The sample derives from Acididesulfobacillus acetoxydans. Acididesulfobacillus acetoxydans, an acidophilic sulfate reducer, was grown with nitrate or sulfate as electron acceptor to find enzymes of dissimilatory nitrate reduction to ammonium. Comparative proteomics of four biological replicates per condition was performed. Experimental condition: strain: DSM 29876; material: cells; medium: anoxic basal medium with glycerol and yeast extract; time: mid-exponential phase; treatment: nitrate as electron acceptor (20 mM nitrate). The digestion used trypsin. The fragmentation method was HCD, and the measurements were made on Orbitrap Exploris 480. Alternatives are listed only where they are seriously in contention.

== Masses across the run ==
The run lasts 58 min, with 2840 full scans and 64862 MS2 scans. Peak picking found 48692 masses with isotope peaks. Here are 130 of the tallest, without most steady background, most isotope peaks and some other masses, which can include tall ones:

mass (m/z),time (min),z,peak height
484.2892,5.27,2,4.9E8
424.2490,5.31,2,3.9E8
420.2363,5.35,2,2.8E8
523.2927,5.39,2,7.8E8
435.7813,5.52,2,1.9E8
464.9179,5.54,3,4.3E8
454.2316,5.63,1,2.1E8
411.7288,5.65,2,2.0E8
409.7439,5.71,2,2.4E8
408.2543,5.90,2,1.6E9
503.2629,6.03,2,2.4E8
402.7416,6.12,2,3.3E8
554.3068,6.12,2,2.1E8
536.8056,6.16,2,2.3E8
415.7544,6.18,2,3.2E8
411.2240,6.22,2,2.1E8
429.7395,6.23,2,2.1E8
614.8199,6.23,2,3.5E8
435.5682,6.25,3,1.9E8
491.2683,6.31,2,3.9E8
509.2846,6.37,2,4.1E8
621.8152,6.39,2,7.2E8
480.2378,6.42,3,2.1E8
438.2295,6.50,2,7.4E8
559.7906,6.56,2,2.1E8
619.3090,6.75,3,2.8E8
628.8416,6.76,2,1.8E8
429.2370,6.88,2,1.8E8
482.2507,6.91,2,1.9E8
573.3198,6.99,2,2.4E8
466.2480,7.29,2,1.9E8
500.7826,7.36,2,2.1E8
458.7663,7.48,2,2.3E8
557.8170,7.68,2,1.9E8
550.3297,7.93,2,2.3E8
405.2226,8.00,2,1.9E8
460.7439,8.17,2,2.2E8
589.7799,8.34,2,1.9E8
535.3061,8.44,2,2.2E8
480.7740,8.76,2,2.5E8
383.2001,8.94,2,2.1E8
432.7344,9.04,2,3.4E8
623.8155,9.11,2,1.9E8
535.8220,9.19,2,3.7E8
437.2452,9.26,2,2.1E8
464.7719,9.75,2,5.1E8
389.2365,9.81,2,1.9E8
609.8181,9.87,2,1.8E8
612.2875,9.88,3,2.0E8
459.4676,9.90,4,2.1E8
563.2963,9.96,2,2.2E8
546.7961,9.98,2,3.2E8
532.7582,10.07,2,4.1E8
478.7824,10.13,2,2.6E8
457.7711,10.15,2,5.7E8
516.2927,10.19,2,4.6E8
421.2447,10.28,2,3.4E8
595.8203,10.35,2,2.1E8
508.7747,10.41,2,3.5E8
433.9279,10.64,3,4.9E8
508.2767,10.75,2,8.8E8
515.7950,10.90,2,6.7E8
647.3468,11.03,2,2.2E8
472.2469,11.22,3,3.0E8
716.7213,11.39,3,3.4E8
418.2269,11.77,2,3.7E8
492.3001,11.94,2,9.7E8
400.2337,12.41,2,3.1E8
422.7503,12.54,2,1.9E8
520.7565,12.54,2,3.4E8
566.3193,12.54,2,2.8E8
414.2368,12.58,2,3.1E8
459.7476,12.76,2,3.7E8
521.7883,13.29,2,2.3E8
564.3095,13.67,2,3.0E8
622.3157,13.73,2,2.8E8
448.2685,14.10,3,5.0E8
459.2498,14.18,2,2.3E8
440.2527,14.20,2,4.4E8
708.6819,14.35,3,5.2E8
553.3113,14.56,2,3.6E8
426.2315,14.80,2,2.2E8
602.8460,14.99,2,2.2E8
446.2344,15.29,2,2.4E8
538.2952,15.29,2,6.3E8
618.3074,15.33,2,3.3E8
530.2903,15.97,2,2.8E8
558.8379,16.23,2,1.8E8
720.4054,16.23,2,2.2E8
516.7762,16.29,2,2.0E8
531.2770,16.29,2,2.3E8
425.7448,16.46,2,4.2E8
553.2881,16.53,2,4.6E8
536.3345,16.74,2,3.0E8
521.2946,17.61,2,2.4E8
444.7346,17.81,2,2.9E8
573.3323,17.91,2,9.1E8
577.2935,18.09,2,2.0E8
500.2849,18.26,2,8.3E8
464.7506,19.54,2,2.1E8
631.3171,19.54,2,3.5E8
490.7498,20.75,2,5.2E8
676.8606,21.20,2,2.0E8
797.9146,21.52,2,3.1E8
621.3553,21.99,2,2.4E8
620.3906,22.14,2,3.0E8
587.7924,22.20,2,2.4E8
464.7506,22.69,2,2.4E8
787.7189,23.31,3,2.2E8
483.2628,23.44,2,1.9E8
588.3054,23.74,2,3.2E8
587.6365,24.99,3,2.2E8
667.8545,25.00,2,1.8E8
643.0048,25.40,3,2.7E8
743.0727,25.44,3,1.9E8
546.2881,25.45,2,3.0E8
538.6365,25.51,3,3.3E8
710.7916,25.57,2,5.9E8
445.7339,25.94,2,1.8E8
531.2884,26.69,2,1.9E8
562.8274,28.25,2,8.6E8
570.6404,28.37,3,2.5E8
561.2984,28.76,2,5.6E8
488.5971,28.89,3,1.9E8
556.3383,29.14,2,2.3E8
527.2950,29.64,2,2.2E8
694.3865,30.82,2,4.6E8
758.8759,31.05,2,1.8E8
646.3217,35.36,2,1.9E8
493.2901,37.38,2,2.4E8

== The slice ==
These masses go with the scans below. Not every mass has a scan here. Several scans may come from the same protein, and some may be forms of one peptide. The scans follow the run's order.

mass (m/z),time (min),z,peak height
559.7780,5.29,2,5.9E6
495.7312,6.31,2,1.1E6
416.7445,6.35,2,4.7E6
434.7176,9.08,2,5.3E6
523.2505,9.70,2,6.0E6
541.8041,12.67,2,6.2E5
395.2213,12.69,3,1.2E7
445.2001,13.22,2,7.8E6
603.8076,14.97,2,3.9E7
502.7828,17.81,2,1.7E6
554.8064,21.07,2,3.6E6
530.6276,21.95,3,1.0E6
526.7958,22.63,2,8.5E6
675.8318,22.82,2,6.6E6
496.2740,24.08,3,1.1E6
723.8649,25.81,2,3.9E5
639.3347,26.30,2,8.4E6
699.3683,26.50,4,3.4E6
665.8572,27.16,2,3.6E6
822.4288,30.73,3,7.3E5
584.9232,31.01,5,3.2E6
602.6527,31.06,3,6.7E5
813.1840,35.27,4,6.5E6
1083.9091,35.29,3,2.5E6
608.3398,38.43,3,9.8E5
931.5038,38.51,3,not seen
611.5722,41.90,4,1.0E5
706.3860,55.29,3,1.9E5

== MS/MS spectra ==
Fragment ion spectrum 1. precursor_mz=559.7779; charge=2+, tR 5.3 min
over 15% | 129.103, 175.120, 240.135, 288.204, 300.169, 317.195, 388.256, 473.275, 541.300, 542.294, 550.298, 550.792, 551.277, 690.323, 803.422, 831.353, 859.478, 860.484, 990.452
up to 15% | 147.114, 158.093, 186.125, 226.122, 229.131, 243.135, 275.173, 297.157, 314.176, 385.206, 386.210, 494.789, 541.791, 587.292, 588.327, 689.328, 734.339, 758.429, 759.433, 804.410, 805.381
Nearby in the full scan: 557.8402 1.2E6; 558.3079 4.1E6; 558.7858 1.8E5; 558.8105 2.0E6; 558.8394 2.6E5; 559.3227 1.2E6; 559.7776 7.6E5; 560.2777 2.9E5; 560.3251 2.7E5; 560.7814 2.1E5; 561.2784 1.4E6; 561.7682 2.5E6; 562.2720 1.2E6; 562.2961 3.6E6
ID: KGQASDEDIR [confident]
Source protein: Cob(I)alamin adenosyltransferase (DEACI_1896, A0A8S0WFP7)
Assigned peaks:
| m/z | ion |
|---|---|
| 158.093 | y1-NH3+ |
| 175.120 | y1+ |
| 186.125 | b2+ |
| 288.204 | y2+ |
| 297.157 | b3-NH3+ |
| 386.210 | y3-NH3+ |
| 587.292 | b6+ |
| 734.339 | y6+ |
| 805.381 | y7+ |
| 831.353 | b8+ |
| 990.452 | y9+ |

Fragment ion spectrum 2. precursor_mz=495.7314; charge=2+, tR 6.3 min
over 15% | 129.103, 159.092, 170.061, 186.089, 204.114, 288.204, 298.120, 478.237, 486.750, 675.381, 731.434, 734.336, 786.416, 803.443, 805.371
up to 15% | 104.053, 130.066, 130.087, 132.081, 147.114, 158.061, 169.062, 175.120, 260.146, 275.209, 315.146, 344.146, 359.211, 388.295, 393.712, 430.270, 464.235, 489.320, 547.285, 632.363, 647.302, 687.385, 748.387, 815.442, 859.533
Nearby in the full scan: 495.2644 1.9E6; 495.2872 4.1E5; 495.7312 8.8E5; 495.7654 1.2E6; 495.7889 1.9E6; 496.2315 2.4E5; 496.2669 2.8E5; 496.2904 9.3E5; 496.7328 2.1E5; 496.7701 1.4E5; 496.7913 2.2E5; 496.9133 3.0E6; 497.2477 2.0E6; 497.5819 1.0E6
Against scan 1, this peptide measures about 128.09 Da lighter. Recurring here: that scan's y1+, y2+, y6+ and y7+.
ID: GQASDEDIR [confident]
Source protein: Cob(I)alamin adenosyltransferase (DEACI_1896, A0A8S0WFP7)
Assigned peaks:
| m/z | ion |
|---|---|
| 169.062 | b2-NH3+ |
| 175.120 | y1+ |
| 186.089 | b2+ |
| 288.204 | y2+ |
| 315.146 | y5-H2O++ |
| 647.302 | y5+ |
| 734.336 | y6+ |
| 805.371 | y7+ |

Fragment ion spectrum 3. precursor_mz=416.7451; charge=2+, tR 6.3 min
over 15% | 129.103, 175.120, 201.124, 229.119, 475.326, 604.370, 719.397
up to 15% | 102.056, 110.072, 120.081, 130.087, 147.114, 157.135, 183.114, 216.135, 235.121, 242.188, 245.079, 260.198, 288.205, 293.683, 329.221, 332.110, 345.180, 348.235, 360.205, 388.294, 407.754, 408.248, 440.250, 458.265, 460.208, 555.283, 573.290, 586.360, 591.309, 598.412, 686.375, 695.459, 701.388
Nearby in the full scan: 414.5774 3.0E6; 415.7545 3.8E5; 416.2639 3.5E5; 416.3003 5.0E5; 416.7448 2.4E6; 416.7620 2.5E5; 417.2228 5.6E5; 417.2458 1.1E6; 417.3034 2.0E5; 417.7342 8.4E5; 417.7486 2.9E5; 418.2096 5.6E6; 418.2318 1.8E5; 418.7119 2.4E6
ID: LDESKLK [confident]
Source protein: Glycolate oxidase iron-sulfur subunit (DEACI_0107, A0A8S0WKM8)
Assigned peaks:
| m/z | ion |
|---|---|
| 102.056 | imm(E) |
| 129.103 | y1-H2O+ |
| 130.087 | y1-NH3+ |
| 147.114 | y1+ |
| 201.124 | a2+ |
| 216.135 | int. SK |
| 229.119 | b2+ |
| 242.188 | y2-H2O+ |
| 245.079 | int. DE |
| 260.198 | y2+ |
| 293.683 | y5-H2O++ |
| 329.221 | int. SKL |
| 332.110 | int. DES |
| 345.180 | int. ESK |
| 360.205 | y6++ |
| 388.294 | y3+ |
| 458.265 | int. ESKL |
| 460.208 | int. DESK |
| 475.326 | y4+ |
| 555.283 | b5-H2O+ |
| 573.290 | b5+ |
| 586.360 | y5-H2O+ |
| 604.370 | y5+ |
| 686.375 | b6+ |
| 701.388 | y6-H2O+ |
| 719.397 | y6+ |

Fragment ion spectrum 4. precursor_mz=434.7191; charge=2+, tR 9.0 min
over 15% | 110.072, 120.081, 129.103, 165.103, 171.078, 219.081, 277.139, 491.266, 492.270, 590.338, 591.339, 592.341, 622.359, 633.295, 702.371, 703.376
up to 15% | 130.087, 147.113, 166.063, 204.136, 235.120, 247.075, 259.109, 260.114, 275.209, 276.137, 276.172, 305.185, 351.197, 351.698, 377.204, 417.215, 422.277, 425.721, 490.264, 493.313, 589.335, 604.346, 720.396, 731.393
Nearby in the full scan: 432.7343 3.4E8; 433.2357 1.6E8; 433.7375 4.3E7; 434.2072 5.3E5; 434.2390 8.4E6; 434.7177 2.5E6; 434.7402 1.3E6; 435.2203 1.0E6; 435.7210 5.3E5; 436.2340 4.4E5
ID: DMEAFKK [confident]
Source protein: Citrate lyase beta subunit-like (DEACI_2824, A0A8S0XZ75)
Assigned peaks:
| m/z | ion |
|---|---|
| 120.081 | imm(F) |
| 129.103 | y1-H2O+ |
| 130.087 | y1-NH3+ |
| 147.113 | y1+ |
| 219.081 | a2+ |
| 247.075 | b2+ |
| 275.209 | y2+ |
| 377.204 | y6++ |
| 422.277 | y3+ |
| 493.313 | y4+ |
| 604.346 | y5-H2O+ |
| 622.359 | y5+ |

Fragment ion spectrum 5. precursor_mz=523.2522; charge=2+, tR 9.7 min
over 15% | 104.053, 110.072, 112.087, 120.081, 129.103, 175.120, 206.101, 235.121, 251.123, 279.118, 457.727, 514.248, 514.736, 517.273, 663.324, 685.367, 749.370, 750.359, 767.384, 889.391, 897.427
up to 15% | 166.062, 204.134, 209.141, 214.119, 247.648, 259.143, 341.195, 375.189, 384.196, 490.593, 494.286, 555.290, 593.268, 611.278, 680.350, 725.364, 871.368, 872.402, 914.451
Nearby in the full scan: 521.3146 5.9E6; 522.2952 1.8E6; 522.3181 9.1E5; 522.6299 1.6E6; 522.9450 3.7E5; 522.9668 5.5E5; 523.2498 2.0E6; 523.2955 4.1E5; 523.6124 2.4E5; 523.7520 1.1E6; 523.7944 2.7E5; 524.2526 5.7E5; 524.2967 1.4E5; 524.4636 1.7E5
ID: MFSGEYRR [confident]
Source protein: Probable butyrate:acetyl-CoA coenzyme A-transferase (DEACI_2849, A0A8S0WH28)
Assigned peaks:
| m/z | ion |
|---|---|
| 104.053 | imm(M) |
| 112.087 | imm(R-NH3) |
| 120.081 | imm(F) |
| 175.120 | y1+ |
| 251.123 | a2+ |
| 279.118 | b2+ |
| 375.189 | y6-H2O++ |
| 384.196 | y6++ |
| 457.727 | y7++ |
| 494.286 | y3+ |
| 514.248 | precursor-H2O++ |
| 514.736 | precursor-NH3++ |
| 663.324 | y5-NH3+ |
| 680.350 | y5+ |
| 749.370 | y6-H2O+ |
| 750.359 | y6-NH3+ |
| 767.384 | y6+ |
| 897.427 | y7-NH3+ |
| 914.451 | y7+ |

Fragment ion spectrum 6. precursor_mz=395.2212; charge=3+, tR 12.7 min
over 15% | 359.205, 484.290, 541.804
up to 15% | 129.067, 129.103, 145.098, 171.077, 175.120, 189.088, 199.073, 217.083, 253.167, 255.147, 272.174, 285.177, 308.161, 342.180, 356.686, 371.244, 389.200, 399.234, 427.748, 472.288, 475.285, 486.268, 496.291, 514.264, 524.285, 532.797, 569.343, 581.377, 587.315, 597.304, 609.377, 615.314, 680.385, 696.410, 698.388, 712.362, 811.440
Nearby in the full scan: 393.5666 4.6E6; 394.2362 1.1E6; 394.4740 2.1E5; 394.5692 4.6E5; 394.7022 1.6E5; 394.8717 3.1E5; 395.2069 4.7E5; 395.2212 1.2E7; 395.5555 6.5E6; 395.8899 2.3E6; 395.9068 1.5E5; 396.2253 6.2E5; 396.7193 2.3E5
ID: TDLREPLSPR [confident]
Source protein: Glycolate oxidase iron-sulfur subunit (DEACI_0107, A0A8S0WKM8)
Assigned peaks:
| m/z | ion |
|---|---|
| 175.120 | y1+ |
| 189.088 | a2+ |
| 199.073 | b2-H2O+ |
| 217.083 | b2+ |
| 255.147 | y2-NH3+ |
| 272.174 | y2+ |
| 285.177 | y5++ |
| 308.161 | b5++ |
| 342.180 | y3-NH3+ |
| 356.686 | b6++ |
| 359.205 | y3+ |
| 399.234 | int. LRE |
| 427.748 | y7++ |
| 472.288 | y4+ |
| 475.285 | y8-H2O++ |
| 484.290 | y8++ |
| 486.268 | b4+ |
| 496.291 | int. LREP |
| 514.264 | int. DLRE |
| 532.797 | y9-H2O++ |
| 541.804 | y9++ |
| 569.343 | y5+ |
| 587.315 | a5+ |
| 597.304 | b5-H2O+ |
| 615.314 | b5+ |
| 680.385 | y6-H2O+ |
| 698.388 | y6+ |
| 712.362 | b6+ |

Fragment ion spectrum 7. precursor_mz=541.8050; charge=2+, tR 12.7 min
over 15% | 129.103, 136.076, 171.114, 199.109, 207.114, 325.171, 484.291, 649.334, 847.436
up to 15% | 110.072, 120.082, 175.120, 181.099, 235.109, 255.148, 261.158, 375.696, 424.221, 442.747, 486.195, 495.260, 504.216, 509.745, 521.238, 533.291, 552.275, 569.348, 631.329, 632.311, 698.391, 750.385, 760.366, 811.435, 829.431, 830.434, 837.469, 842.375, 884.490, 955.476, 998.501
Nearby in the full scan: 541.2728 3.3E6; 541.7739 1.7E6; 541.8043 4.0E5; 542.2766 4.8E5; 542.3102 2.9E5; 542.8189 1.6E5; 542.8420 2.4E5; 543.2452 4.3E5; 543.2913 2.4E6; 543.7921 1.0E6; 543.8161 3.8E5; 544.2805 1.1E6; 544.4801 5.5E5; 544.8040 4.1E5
Relative to scan 6, this peptide measures about 101.05 Da lighter. The two peak together, so the shorter may have broken off the longer in the ion source. Shared peaks include scan 6's y1+, y5+, y6+ and y8++.
ID: DLREPLSPR [fairly confident]
Source protein: Glycolate oxidase iron-sulfur subunit (DEACI_0107, A0A8S0WKM8)
Assigned peaks:
| m/z | ion |
|---|---|
| 175.120 | y1+ |
| 255.148 | y2-NH3+ |
| 484.291 | y8++ |
| 533.291 | precursor-NH3++ |
| 569.348 | y5+ |
| 698.391 | y6+ |
| 811.435 | b7+ |
| 837.469 | y7-NH3+ |

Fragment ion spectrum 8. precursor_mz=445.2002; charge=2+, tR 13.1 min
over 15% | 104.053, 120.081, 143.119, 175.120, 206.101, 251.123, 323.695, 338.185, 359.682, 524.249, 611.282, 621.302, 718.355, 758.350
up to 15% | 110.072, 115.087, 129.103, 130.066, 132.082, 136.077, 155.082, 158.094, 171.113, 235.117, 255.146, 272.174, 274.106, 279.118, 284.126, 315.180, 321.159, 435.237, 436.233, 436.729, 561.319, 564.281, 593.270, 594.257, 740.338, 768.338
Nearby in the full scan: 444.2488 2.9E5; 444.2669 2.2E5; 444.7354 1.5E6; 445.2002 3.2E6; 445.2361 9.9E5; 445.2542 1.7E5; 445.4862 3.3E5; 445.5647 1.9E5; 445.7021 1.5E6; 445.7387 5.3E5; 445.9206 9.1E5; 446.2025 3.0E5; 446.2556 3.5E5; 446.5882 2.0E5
Compared with scan 5, the neutral mass is about 156.10 Da lighter. The peaks in common include that scan's b2+ and y1+. Moved by the same mass: that scan's y3+ to 338.185 (y2+ here), y5+ to 524.249 (y4+ here), y6+ to 611.282 (y5+ here), y7+ to 758.350 (y6+ here).
ID: MFSGEYR [confident]
Source protein: Probable butyrate:acetyl-CoA coenzyme A-transferase (DEACI_2849, A0A8S0WH28)
Assigned peaks:
| m/z | ion |
|---|---|
| 104.053 | imm(M) |
| 120.081 | imm(F) |
| 136.077 | imm(Y) |
| 158.094 | y1-NH3+ |
| 175.120 | y1+ |
| 251.123 | a2+ |
| 274.106 | int. SGE |
| 279.118 | b2+ |
| 321.159 | y2-NH3+ |
| 338.185 | y2+ |
| 524.249 | y4+ |
| 593.270 | y5-H2O+ |
| 594.257 | y5-NH3+ |
| 611.282 | y5+ |
| 740.338 | y6-H2O+ |
| 758.350 | y6+ |
Likely co-fragmented peptide: GLPGEYPR (2+, m/z 444.73): b2+ 171.113, y2+ 272.174, y3+ 435.237, y4+ 564.281, y5+ 621.302, y6+ 718.355

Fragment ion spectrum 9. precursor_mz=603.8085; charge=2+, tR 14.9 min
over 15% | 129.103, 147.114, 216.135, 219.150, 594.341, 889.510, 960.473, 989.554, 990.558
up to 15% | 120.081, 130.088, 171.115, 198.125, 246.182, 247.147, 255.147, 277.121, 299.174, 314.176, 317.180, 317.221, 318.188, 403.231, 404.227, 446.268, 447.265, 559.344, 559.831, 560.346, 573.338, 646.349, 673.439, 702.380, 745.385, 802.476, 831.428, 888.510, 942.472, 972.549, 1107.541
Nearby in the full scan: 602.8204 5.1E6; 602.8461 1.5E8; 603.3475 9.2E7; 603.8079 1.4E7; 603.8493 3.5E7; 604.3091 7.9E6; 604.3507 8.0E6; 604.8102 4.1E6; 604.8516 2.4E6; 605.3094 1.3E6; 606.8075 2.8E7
ID: VFEEEGIAQGK [confident]
Source protein: Citrate lyase beta subunit-like (DEACI_2824, A0A8S0XZ75)
Assigned peaks:
| m/z | ion |
|---|---|
| 120.081 | imm(F) |
| 129.103 | y1-H2O+ |
| 130.088 | y1-NH3+ |
| 147.114 | y1+ |
| 219.150 | a2+ |
| 247.147 | b2+ |
| 403.231 | y4+ |
| 573.338 | y6+ |
| 702.380 | y7+ |
| 831.428 | y8+ |
| 942.472 | y9-H2O+ |
| 960.473 | y9+ |
| 1107.541 | y10+ |
Likely co-fragmented peptide: SKTSEIIEAVK (2+, m/z 602.84): b2+ 216.135, y2+ 246.182, y3+ 317.221, b6+ 646.349, y8+ 888.510, y9+ 989.554

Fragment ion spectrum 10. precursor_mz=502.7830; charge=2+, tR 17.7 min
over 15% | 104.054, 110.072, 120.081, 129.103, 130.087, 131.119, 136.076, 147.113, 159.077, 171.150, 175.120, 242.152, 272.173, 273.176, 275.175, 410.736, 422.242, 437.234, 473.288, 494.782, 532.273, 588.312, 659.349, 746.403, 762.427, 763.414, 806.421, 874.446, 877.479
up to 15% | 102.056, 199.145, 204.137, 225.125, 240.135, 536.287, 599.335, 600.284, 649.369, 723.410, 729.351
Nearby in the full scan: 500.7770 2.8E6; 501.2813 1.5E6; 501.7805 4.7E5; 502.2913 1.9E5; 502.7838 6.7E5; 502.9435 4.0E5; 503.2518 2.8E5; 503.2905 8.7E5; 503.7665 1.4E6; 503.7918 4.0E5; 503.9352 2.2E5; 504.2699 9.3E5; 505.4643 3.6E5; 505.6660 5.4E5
ID: IQGGLNFAGK [confident]
Source protein: Glycolate oxidase iron-sulfur subunit (DEACI_0107, A0A8S0WKM8)
Assigned peaks:
| m/z | ion |
|---|---|
| 120.081 | imm(F) |
| 129.103 | y1-H2O+ |
| 130.087 | y1-NH3+ |
| 147.113 | y1+ |
| 204.137 | y2+ |
| 225.125 | b2-NH3+ |
| 242.152 | b2+ |
| 275.175 | y3+ |
| 422.242 | y4+ |
| 536.287 | y5+ |
| 649.369 | y6+ |
| 763.414 | y8+ |
| 874.446 | y9-NH3+ |

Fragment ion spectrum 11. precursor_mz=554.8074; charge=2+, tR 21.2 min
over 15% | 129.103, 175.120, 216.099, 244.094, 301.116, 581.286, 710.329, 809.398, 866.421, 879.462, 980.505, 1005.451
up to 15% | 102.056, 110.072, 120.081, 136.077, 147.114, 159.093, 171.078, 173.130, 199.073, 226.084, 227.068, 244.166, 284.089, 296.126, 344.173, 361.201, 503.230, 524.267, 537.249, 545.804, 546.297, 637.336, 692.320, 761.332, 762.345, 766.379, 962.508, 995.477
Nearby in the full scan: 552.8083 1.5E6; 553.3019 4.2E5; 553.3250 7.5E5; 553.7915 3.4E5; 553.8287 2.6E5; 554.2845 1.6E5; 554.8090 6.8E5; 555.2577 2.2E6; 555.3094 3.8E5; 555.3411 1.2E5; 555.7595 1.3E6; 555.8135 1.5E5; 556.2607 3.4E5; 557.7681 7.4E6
ID: KTIESFLDR [confident]
Source protein: Glycolate oxidase iron-sulfur subunit (DEACI_0107, A0A8S0WKM8)
Assigned peaks:
| m/z | ion |
|---|---|
| 102.056 | imm(E) |
| 120.081 | imm(F) |
| 175.120 | y1+ |
| 545.804 | precursor-H2O++ |
| 546.297 | precursor-NH3++ |
| 637.336 | y5+ |
| 766.379 | y6+ |
| 879.462 | y7+ |
| 962.508 | y8-H2O+ |
| 980.505 | y8+ |
Likely co-fragmented peptide: NEGVEGYWR (2+, m/z 555.26): b2+ 244.094, b3+ 301.116, y2+ 361.201, y3+ 524.267, y4+ 581.286, y5+ 710.329, y6+ 809.398, y7+ 866.421

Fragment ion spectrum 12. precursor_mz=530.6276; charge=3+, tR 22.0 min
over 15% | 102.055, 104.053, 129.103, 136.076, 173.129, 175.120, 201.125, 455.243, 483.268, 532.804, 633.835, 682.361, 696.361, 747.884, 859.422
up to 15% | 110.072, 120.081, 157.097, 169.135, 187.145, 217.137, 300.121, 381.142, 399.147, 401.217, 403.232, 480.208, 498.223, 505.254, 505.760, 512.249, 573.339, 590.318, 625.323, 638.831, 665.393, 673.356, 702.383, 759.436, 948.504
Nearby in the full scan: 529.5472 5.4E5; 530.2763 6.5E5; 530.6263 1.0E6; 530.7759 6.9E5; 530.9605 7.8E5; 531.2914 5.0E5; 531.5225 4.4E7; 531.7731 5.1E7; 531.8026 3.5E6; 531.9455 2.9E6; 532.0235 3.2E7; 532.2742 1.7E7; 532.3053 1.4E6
Against scan 9, this peptide measures about 383.26 Da heavier. The peaks in common include that scan's y4+, y6+ and y7+.
ID: GVVKVFEEEGIAQGK [fairly confident]
Source protein: Citrate lyase beta subunit-like (DEACI_2824, A0A8S0XZ75)
Assigned peaks:
| m/z | ion |
|---|---|
| 102.055 | imm(E) |
| 120.081 | imm(F) |
| 129.103 | a2+ |
| 157.097 | b2+ |
| 403.232 | y4+ |
| 573.339 | y6+ |
| 702.383 | y7+ |
| 759.436 | b7+ |

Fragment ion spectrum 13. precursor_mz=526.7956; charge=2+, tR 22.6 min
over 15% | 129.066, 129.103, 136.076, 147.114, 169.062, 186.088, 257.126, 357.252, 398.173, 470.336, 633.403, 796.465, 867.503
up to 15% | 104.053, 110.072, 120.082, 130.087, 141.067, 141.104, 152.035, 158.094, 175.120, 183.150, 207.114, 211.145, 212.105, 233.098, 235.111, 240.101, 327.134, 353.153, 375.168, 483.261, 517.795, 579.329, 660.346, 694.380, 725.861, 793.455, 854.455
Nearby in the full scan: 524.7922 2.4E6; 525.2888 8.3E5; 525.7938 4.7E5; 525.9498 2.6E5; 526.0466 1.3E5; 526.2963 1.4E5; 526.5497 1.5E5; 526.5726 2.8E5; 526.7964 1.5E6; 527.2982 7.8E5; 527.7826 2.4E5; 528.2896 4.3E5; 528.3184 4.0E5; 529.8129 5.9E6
ID: GQAYYIPIK [confident]
Source protein: Probable butyrate:acetyl-CoA coenzyme A-transferase (DEACI_2849, A0A8S0WH28)
Assigned peaks:
| m/z | ion |
|---|---|
| 129.103 | y1-H2O+ |
| 130.087 | y1-NH3+ |
| 136.076 | imm(Y) |
| 147.114 | y1+ |
| 158.094 | a2+ |
| 169.062 | b2-NH3+ |
| 183.150 | int. IP-CO |
| 186.088 | b2+ |
| 207.114 | int. AY-CO |
| 211.145 | int. IP |
| 235.111 | int. AY |
| 240.101 | b3-NH3+ |
| 257.126 | b3+ |
| 327.134 | int. YY |
| 357.252 | y3+ |
| 398.173 | int. AYY |
| 470.336 | y4+ |
| 517.795 | precursor-H2O++ |
| 633.403 | y5+ |
| 796.465 | y6+ |
| 867.503 | y7+ |

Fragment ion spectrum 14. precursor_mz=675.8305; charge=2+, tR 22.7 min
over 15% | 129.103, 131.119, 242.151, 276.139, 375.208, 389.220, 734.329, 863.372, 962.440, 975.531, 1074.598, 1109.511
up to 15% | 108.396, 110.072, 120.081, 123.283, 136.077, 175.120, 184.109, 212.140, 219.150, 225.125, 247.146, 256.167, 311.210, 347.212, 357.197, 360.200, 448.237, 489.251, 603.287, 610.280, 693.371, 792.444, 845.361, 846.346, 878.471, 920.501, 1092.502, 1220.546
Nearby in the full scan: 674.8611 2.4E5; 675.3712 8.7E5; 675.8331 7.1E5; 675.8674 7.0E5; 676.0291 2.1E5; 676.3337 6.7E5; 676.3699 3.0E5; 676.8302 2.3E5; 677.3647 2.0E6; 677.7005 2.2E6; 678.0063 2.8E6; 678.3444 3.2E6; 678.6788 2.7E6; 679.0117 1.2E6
ID: LQFVEMNEANR [confident]
Source protein: Glycolate oxidase iron-sulfur subunit (DEACI_0107, A0A8S0WKM8)
Assigned peaks:
| m/z | ion |
|---|---|
| 120.081 | imm(F) |
| 175.120 | y1+ |
| 219.150 | int. FV-CO |
| 225.125 | b2-NH3+ |
| 242.151 | b2+ |
| 247.146 | int. FV |
| 360.200 | y3+ |
| 389.220 | b3+ |
| 603.287 | y5+ |
| 610.280 | y10-H2O++ |
| 734.329 | y6+ |
| 845.361 | y7-H2O+ |
| 846.346 | y7-NH3+ |
| 863.372 | y7+ |
| 962.440 | y8+ |
| 1109.511 | y9+ |
| 1220.546 | y10-NH3+ |

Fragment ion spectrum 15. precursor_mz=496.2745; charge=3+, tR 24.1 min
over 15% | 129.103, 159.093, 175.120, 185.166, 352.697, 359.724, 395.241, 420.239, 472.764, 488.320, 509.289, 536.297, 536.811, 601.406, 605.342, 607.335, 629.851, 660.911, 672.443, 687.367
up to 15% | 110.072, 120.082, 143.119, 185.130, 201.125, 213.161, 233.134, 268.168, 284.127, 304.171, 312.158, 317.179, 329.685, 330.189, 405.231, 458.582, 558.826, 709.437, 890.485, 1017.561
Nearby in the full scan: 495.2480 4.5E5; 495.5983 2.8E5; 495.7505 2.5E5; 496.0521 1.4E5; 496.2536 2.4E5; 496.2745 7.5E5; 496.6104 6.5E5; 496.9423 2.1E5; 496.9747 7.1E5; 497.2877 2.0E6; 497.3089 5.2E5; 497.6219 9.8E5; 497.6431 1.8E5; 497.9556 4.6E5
ID: LDWKLEELERR [confident]
Source protein: Citrate lyase beta subunit-like (DEACI_2824, A0A8S0XZ75)
Assigned peaks:
| m/z | ion |
|---|---|
| 159.093 | imm(W) |
| 175.120 | y1+ |
| 201.125 | a2+ |
| 420.239 | y9+++ |
| 458.582 | y10+++ |
| 472.764 | y7++ |
| 536.811 | y8++ |
| 629.851 | y9++ |
| 687.367 | y10++ |
Likely co-fragmented peptide: APARPNPIALTLVR (3+, m/z 496.97): y4+ 488.320, y5+ 601.406, b6+ 607.335, y6+ 672.443

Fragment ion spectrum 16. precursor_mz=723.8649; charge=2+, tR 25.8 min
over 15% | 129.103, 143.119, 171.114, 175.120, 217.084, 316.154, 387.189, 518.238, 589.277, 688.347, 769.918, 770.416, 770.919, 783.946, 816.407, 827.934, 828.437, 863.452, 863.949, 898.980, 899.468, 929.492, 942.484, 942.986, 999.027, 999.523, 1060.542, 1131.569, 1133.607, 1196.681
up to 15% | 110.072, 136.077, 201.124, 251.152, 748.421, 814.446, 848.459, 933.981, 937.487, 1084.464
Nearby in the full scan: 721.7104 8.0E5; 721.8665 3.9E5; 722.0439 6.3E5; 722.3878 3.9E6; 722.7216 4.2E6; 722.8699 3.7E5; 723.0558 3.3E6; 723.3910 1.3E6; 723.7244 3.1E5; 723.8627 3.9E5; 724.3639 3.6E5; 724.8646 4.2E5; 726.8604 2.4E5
ID: TDVAMIQVAPMDR [confident]
Source protein: Probable butyrate:acetyl-CoA coenzyme A-transferase (DEACI_2849, A0A8S0WH28)
Assigned peaks:
| m/z | ion |
|---|---|
| 175.120 | y1+ |
| 217.084 | b2+ |
| 316.154 | b3+ |
| 387.189 | b4+ |
| 518.238 | y4+ |
| 589.277 | y5+ |
| 688.347 | y6+ |
| 816.407 | y7+ |
| 929.492 | b9+ |
| 1060.542 | y9+ |
| 1131.569 | y10+ |

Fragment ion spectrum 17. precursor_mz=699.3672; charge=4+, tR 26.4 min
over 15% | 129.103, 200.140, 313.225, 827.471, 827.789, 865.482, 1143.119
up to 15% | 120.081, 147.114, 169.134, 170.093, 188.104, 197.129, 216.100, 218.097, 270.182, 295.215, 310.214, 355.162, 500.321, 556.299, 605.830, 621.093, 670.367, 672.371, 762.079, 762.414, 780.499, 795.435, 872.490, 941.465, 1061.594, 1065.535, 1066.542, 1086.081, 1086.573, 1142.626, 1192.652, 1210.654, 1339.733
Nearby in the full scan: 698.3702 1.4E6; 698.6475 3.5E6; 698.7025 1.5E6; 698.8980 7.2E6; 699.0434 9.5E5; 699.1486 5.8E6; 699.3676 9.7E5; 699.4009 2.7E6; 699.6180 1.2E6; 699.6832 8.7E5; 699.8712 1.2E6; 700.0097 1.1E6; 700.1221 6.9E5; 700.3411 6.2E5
ID: NMPAAEKPFLEQVPEQITVGDPQKK [tentative]
Source protein: Glycolate oxidase iron-sulfur subunit (DEACI_0107, A0A8S0WKM8), if the peptide is right
Assigned peaks:
| m/z | ion |
|---|---|
| 120.081 | imm(F) |
| 129.103 | y1-H2O+ |
| 147.114 | y1+ |
| 218.097 | a2+ |
| 500.321 | y4+ |
| 670.367 | y12++ |
| 672.371 | y6+ |
| 872.490 | y8+ |
| 1339.733 | y12+ |

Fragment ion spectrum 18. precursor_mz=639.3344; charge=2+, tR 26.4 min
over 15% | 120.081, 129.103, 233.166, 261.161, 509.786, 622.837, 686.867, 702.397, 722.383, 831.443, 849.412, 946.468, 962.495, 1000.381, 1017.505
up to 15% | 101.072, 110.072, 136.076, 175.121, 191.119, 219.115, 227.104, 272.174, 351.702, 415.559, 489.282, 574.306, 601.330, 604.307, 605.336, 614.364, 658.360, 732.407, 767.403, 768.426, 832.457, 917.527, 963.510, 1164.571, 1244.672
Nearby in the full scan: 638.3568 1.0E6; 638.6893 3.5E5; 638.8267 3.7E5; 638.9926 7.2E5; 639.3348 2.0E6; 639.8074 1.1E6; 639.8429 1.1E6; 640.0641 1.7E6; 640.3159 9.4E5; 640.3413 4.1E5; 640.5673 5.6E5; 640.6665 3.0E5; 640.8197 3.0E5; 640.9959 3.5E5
ID: LFADEPGYLPR [confident]
Source protein: Glycolate oxidase iron-sulfur subunit (DEACI_0107, A0A8S0WKM8)
Assigned peaks:
| m/z | ion |
|---|---|
| 120.081 | imm(F) |
| 136.076 | imm(Y) |
| 175.121 | y1+ |
| 191.119 | int. FA-CO |
| 219.115 | int. FA |
| 227.104 | int. EP |
| 233.166 | a2+ |
| 261.161 | b2+ |
| 272.174 | y2+ |
| 351.702 | y6++ |
| 605.336 | y5+ |
| 702.397 | y6+ |
| 831.443 | y7+ |
| 946.468 | y8+ |
| 1017.505 | y9+ |
| 1164.571 | y10+ |

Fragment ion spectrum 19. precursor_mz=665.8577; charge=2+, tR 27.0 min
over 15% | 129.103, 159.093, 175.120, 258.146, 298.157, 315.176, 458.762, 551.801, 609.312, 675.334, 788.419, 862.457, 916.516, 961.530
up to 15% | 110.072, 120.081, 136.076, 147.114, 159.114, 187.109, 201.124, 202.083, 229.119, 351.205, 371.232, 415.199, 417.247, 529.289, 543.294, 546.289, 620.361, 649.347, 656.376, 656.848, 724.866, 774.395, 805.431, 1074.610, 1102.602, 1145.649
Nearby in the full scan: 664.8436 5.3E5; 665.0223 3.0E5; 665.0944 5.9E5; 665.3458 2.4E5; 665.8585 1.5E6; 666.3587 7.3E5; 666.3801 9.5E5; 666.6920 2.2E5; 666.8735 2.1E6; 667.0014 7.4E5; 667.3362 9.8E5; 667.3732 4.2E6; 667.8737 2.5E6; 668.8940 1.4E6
Relative to scan 15, this peptide measures about 156.10 Da lighter. Shared peaks include scan 15's y1+. Shifted by that mass, divided by the ion's charge: that scan's y8++ to 458.762 (y7++ here), y9++ to 551.801 (y8++ here), y10++ to 609.312 (y9++ here).
ID: LDWKLEELER [confident]
Source protein: Citrate lyase beta subunit-like (DEACI_2824, A0A8S0XZ75)
Assigned peaks:
| m/z | ion |
|---|---|
| 159.093 | imm(W) |
| 175.120 | y1+ |
| 201.124 | a2+ |
| 229.119 | b2+ |
| 371.232 | int. KLE |
| 415.199 | b3+ |
| 417.247 | y3+ |
| 458.762 | y7++ |
| 543.294 | b4+ |
| 546.289 | y4+ |
| 551.801 | y8++ |
| 609.312 | y9++ |
| 656.376 | b5+ |
| 656.848 | precursor-H2O++ |
| 675.334 | y5+ |
| 788.419 | y6+ |
| 916.516 | y7+ |
| 1102.602 | y8+ |

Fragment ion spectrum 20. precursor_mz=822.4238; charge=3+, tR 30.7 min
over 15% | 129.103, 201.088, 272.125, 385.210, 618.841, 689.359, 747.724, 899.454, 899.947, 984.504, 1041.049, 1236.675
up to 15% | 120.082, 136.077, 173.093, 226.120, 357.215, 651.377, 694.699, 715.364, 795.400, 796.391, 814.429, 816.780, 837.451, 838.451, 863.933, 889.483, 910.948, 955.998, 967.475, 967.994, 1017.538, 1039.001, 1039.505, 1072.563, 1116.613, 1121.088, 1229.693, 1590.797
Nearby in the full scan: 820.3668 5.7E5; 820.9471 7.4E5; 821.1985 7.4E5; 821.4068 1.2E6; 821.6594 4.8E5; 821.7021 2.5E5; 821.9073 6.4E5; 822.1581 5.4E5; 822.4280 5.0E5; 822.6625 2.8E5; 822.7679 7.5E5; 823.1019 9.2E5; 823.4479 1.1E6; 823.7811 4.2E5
ID: AEALIGIAHPDFRDELIQEAEK [fairly confident]
Source protein: Probable butyrate:acetyl-CoA coenzyme A-transferase (DEACI_2849, A0A8S0WH28)
Assigned peaks:
| m/z | ion |
|---|---|
| 120.082 | imm(F) |
| 129.103 | y1-H2O+ |
| 173.093 | a2+ |
| 201.088 | b2+ |
| 272.125 | b3+ |
| 357.215 | a4+ |
| 385.210 | b4+ |
| 689.359 | y11++ |
| 795.400 | y13++ |
| 863.933 | y14++ |
| 899.454 | y15++ |
| 955.998 | y16++ |
| 984.504 | y17++ |
| 1041.049 | y18++ |
Likely co-fragmented peptide: KGDFLGATVQVIPHITNEIKER (3+, m/z 822.45): b9+ 889.483, b11+ 1116.613, b12+ 1229.693, y10+ 1236.675

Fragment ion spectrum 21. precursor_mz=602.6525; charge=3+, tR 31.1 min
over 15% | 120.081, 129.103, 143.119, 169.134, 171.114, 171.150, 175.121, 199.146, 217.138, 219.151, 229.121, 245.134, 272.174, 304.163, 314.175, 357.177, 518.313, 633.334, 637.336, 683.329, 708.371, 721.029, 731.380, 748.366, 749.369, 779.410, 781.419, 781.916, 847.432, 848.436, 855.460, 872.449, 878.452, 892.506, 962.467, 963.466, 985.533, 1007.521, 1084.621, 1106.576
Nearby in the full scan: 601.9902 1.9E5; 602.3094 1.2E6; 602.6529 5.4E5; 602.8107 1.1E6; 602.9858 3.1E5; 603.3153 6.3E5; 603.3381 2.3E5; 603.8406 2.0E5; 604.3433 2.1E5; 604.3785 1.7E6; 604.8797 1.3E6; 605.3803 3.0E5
ID: IMMAFQVLPKVEDER [fairly confident]
Source protein: MTH1187/YkoF-like (DEACI_2436, A0A8S0W3K0)
Assigned peaks:
| m/z | ion |
|---|---|
| 120.081 | imm(F) |
| 175.121 | y1+ |
| 217.138 | a2+ |
| 245.134 | b2+ |
| 304.163 | y2+ |
| 781.419 | y13++ |
| 781.916 | y13++ iso1 |
| 872.449 | y7+ |
| 985.533 | y8+ |
| 1084.621 | y9+ |
Likely co-fragmented peptide: VVDLAAYVAER (2+, m/z 603.34): b2+ 199.146, b3+ 314.175, y5+ 637.336, y6+ 708.371, y7+ 779.410, y9+ 1007.521

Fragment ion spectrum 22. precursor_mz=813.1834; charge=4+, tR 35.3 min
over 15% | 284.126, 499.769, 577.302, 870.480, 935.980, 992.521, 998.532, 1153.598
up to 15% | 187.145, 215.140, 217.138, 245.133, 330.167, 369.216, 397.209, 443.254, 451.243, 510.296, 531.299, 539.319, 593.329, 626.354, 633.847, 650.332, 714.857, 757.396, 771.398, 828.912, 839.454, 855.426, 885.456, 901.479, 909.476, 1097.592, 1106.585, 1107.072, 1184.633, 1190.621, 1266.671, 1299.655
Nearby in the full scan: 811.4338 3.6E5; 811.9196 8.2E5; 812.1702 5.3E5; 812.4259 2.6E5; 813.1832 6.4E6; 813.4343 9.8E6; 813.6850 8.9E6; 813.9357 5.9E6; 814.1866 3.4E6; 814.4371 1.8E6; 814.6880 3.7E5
ID: MISKAPEIPADIITLDLEDSVPPAEKETAR [confident]
Source protein: Citrate lyase beta subunit-like (DEACI_2824, A0A8S0XZ75)
Assigned peaks:
| m/z | ion |
|---|---|
| 187.145 | int. IT-CO |
| 215.140 | int. IT |
| 217.138 | a2+ |
| 245.133 | b2+ |
| 284.126 | int. PAD |
| 330.167 | int. TLD |
| 397.209 | int. IPAD |
| 443.254 | int. DIIT |
| 451.243 | y8++ |
| 499.769 | y9++ |
| 510.296 | int. PADII |
| 531.299 | b5+ |
| 577.302 | b11++ |
| 633.847 | b12++ |
| 650.332 | y12++ |
| 714.857 | y13++ |
| 757.396 | b7+ |
| 771.398 | y14++ |
| 828.912 | y15++ |
| 870.480 | b8+ |
| 885.456 | y16++ |
| 901.479 | y8+ |
| 935.980 | y17++ |
| 992.521 | y18++ |
| 998.532 | y9+ |
| 1097.592 | y10+ |
| 1106.585 | y20++ |
| 1153.598 | b11+ |
| 1184.633 | y11+ |
| 1190.621 | y22++ |
| 1299.655 | y12+ |

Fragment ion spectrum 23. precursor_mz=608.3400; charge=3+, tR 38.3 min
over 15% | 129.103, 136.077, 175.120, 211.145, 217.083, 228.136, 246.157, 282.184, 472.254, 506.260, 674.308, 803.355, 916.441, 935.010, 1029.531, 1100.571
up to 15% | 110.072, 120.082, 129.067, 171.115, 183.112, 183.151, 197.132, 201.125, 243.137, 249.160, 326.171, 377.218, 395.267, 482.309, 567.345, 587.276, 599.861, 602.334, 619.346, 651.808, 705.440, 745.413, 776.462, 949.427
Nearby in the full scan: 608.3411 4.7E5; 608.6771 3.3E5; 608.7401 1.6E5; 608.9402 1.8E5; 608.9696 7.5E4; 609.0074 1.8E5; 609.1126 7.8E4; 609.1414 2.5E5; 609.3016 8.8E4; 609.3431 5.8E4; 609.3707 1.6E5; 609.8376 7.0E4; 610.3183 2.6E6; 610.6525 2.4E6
ID: GAVLTAPLAILESDPEAR [confident]
Source protein: Probable butyrate:acetyl-CoA coenzyme A-transferase (DEACI_2849, A0A8S0WH28)
Assigned peaks:
| m/z | ion |
|---|---|
| 129.067 | b2+ |
| 171.115 | int. AV |
| 175.120 | y1+ |
| 183.151 | int. PL-CO |
| 211.145 | int. PL |
| 217.083 | int. ES |
| 228.136 | b3+ |
| 243.137 | int. LE |
| 246.157 | y2+ |
| 282.184 | int. APL |
| 395.267 | int. PLAI |
| 472.254 | y4+ |
| 506.260 | y9-H2O++ |
| 587.276 | y5+ |
| 602.334 | precursor-H2O+++ |
| 674.308 | y6+ |
| 705.440 | b8-H2O+ |
| 776.462 | b9-H2O+ |
| 803.355 | y7+ |
| 916.441 | y8+ |
| 1029.531 | y9+ |
| 1100.571 | y10+ |

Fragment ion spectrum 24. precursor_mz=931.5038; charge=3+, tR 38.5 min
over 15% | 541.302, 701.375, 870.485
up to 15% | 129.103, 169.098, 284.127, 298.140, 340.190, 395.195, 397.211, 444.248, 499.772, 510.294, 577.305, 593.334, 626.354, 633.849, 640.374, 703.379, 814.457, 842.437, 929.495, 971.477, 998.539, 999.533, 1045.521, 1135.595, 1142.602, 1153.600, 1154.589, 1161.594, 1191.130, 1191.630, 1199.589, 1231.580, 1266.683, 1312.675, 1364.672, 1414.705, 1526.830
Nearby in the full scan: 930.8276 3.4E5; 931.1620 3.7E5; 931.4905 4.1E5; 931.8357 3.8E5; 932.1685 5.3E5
Compared with scan 22, this peptide measures about 457.21 Da lighter. Shared peaks include that scan's b8+, b11+, b11++ and b12++. Shifted by that mass: scan 22's y10+ to 640.374 (y6+ here), y12+ to 842.437 (y8+ here).
ID: MISKAPEIPADIITLDLEDSVPPAEK [fairly confident]
Source protein: Citrate lyase beta subunit-like (DEACI_2824, A0A8S0XZ75)
Assigned peaks:
| m/z | ion |
|---|---|
| 129.103 | y1-H2O+ |
| 169.098 | int. AP |
| 284.127 | int. PAD |
| 298.140 | int. APE |
| 340.190 | int. PEI |
| 395.195 | int. PPAE |
| 397.211 | int. IPAD |
| 444.248 | y4+ |
| 510.294 | int. PADII |
| 541.302 | y5+ |
| 577.305 | b11++ |
| 633.849 | b12++ |
| 640.374 | y6+ |
| 842.437 | y8+ |
| 870.485 | b8+ |
| 971.477 | y9+ |
| 1135.595 | b11-H2O+ |
| 1153.600 | b11+ |
| 1199.589 | y11+ |
| 1266.683 | b12+ |
| 1312.675 | y12+ |

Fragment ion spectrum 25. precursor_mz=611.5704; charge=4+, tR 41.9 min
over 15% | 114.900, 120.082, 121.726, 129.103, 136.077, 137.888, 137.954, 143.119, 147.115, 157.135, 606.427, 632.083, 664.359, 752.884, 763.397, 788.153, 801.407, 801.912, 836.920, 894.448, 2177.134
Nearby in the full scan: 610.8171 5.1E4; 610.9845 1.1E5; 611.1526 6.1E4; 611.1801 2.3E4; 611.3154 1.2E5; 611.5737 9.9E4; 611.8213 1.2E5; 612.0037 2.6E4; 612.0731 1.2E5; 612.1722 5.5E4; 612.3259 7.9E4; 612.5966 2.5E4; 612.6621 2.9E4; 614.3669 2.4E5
ID: MAGIVAIDAPFVDFKDMEAFKK [tentative]
Source protein: Citrate lyase beta subunit-like (DEACI_2824, A0A8S0XZ75), if the peptide is right
Assigned peaks:
| m/z | ion |
|---|---|
| 120.082 | imm(F) |
| 129.103 | y1-H2O+ |
| 147.115 | y1+ |
| 752.884 | y12++ |
| 801.407 | y13++ |
| 801.912 | y13++ iso1 |
| 836.920 | y14++ |
| 894.448 | y15++ |

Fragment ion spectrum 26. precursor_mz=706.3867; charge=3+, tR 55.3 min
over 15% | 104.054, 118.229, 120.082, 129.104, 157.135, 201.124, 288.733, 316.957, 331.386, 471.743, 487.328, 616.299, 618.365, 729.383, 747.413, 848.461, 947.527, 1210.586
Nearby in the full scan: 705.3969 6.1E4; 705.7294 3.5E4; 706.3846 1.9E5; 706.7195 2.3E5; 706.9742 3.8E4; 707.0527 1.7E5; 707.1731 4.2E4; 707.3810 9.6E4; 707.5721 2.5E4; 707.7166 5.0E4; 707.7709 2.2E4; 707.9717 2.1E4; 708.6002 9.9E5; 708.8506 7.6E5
ID: NASETLIAAADLVTEMVQIK [fairly confident]
Source protein: Cob(I)alamin adenosyltransferase (DEACI_1896, A0A8S0WFP7)
Assigned peaks:
| m/z | ion |
|---|---|
| 104.054 | imm(M) |
| 129.104 | y1-H2O+ |
| 201.124 | int. VT |
| 487.328 | y4+ |
| 616.299 | b6+ |
| 618.365 | y5+ |
| 729.383 | b7+ |
| 747.413 | y6+ |
| 848.461 | y7+ |
| 947.527 | y8+ |

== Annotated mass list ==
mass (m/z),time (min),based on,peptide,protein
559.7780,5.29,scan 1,KGQASDEDIR,Cob(I)alamin adenosyltransferase (A0A8S0WFP7)
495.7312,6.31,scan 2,GQASDEDIR,Cob(I)alamin adenosyltransferase (A0A8S0WFP7)
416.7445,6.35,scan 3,LDESKLK,Glycolate oxidase iron-sulfur subunit (A0A8S0WKM8)
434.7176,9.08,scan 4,DMEAFKK,Citrate lyase beta subunit-like (A0A8S0XZ75)
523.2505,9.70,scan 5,MFSGEYRR,Probable butyrate:acetyl-CoA coenzyme A-transferase (A0A8S0WH28)
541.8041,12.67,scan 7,DLREPLSPR,Glycolate oxidase iron-sulfur subunit (A0A8S0WKM8)
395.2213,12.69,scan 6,TDLREPLSPR,Glycolate oxidase iron-sulfur subunit (A0A8S0WKM8)
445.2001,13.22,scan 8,MFSGEYR,Probable butyrate:acetyl-CoA coenzyme A-transferase (A0A8S0WH28)
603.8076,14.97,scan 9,VFEEEGIAQGK,Citrate lyase beta subunit-like (A0A8S0XZ75)
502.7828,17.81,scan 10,IQGGLNFAGK,Glycolate oxidase iron-sulfur subunit (A0A8S0WKM8)
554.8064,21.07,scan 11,KTIESFLDR,Glycolate oxidase iron-sulfur subunit (A0A8S0WKM8)
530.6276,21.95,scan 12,GVVKVFEEEGIAQGK,Citrate lyase beta subunit-like (A0A8S0XZ75)
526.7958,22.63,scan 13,GQAYYIPIK,Probable butyrate:acetyl-CoA coenzyme A-transferase (A0A8S0WH28)
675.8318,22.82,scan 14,LQFVEMNEANR,Glycolate oxidase iron-sulfur subunit (A0A8S0WKM8)
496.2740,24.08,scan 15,LDWKLEELERR,Citrate lyase beta subunit-like (A0A8S0XZ75)
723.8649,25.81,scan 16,TDVAMIQVAPMDR,Probable butyrate:acetyl-CoA coenzyme A-transferase (A0A8S0WH28)
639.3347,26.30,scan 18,LFADEPGYLPR,Glycolate oxidase iron-sulfur subunit (A0A8S0WKM8)
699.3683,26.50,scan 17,NMPAAEKPFLEQVPEQITVGDPQKK (uncertain),"Glycolate oxidase iron-sulfur subunit (A0A8S0WKM8), if the peptide is right"
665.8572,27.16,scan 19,LDWKLEELER,Citrate lyase beta subunit-like (A0A8S0XZ75)
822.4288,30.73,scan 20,AEALIGIAHPDFRDELIQEAEK,Probable butyrate:acetyl-CoA coenzyme A-transferase (A0A8S0WH28)
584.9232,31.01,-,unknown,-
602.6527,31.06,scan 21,IMMAFQVLPKVEDER,MTH1187/YkoF-like (A0A8S0W3K0)
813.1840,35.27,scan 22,MISKAPEIPADIITLDLEDSVPPAEKETAR,Citrate lyase beta subunit-like (A0A8S0XZ75)
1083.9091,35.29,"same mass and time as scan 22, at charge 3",MISKAPEIPADIITLDLEDSVPPAEKETAR,Citrate lyase beta subunit-like (A0A8S0XZ75)
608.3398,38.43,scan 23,GAVLTAPLAILESDPEAR,Probable butyrate:acetyl-CoA coenzyme A-transferase (A0A8S0WH28)
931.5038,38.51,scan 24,MISKAPEIPADIITLDLEDSVPPAEK,Citrate lyase beta subunit-like (A0A8S0XZ75)
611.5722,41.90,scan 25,MAGIVAIDAPFVDFKDMEAFKK (uncertain),"Citrate lyase beta subunit-like (A0A8S0XZ75), if the peptide is right"
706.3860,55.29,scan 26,NASETLIAAADLVTEMVQIK,Cob(I)alamin adenosyltransferase (A0A8S0WFP7)

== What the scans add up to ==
- Scans 1, 2 and 26: 3 peptides of Cob(I)alamin adenosyltransferase (DEACI_1896, A0A8S0WFP7). These scans cover residues 75-84 and 143-162 of its 177 residues.
- Scans 3, 6, 7, 10, 11, 14 and 18: 7 peptides of Glycolate oxidase iron-sulfur subunit (DEACI_0107, A0A8S0WKM8). These scans cover residues 29-38, 230-238, 261-271, 292-298, 333-343 and 389-398 of its 415 residues. Scan 17 may belong here too.
- Scans 4, 9, 12, 15, 19, 22 and 24: 7 peptides of Citrate lyase beta subunit-like (DEACI_2824, A0A8S0XZ75). These scans cover residues 17-46, 104-114, 200-206 and 246-260 of its 294 residues. Scan 25 may belong here too.
- Scans 5, 8, 13, 16, 20 and 23: 6 peptides of Probable butyrate:acetyl-CoA coenzyme A-transferase (DEACI_2849, A0A8S0WH28). These scans cover residues 1-8, 56-73, 93-101, 115-127 and 413-434 of its 444 residues.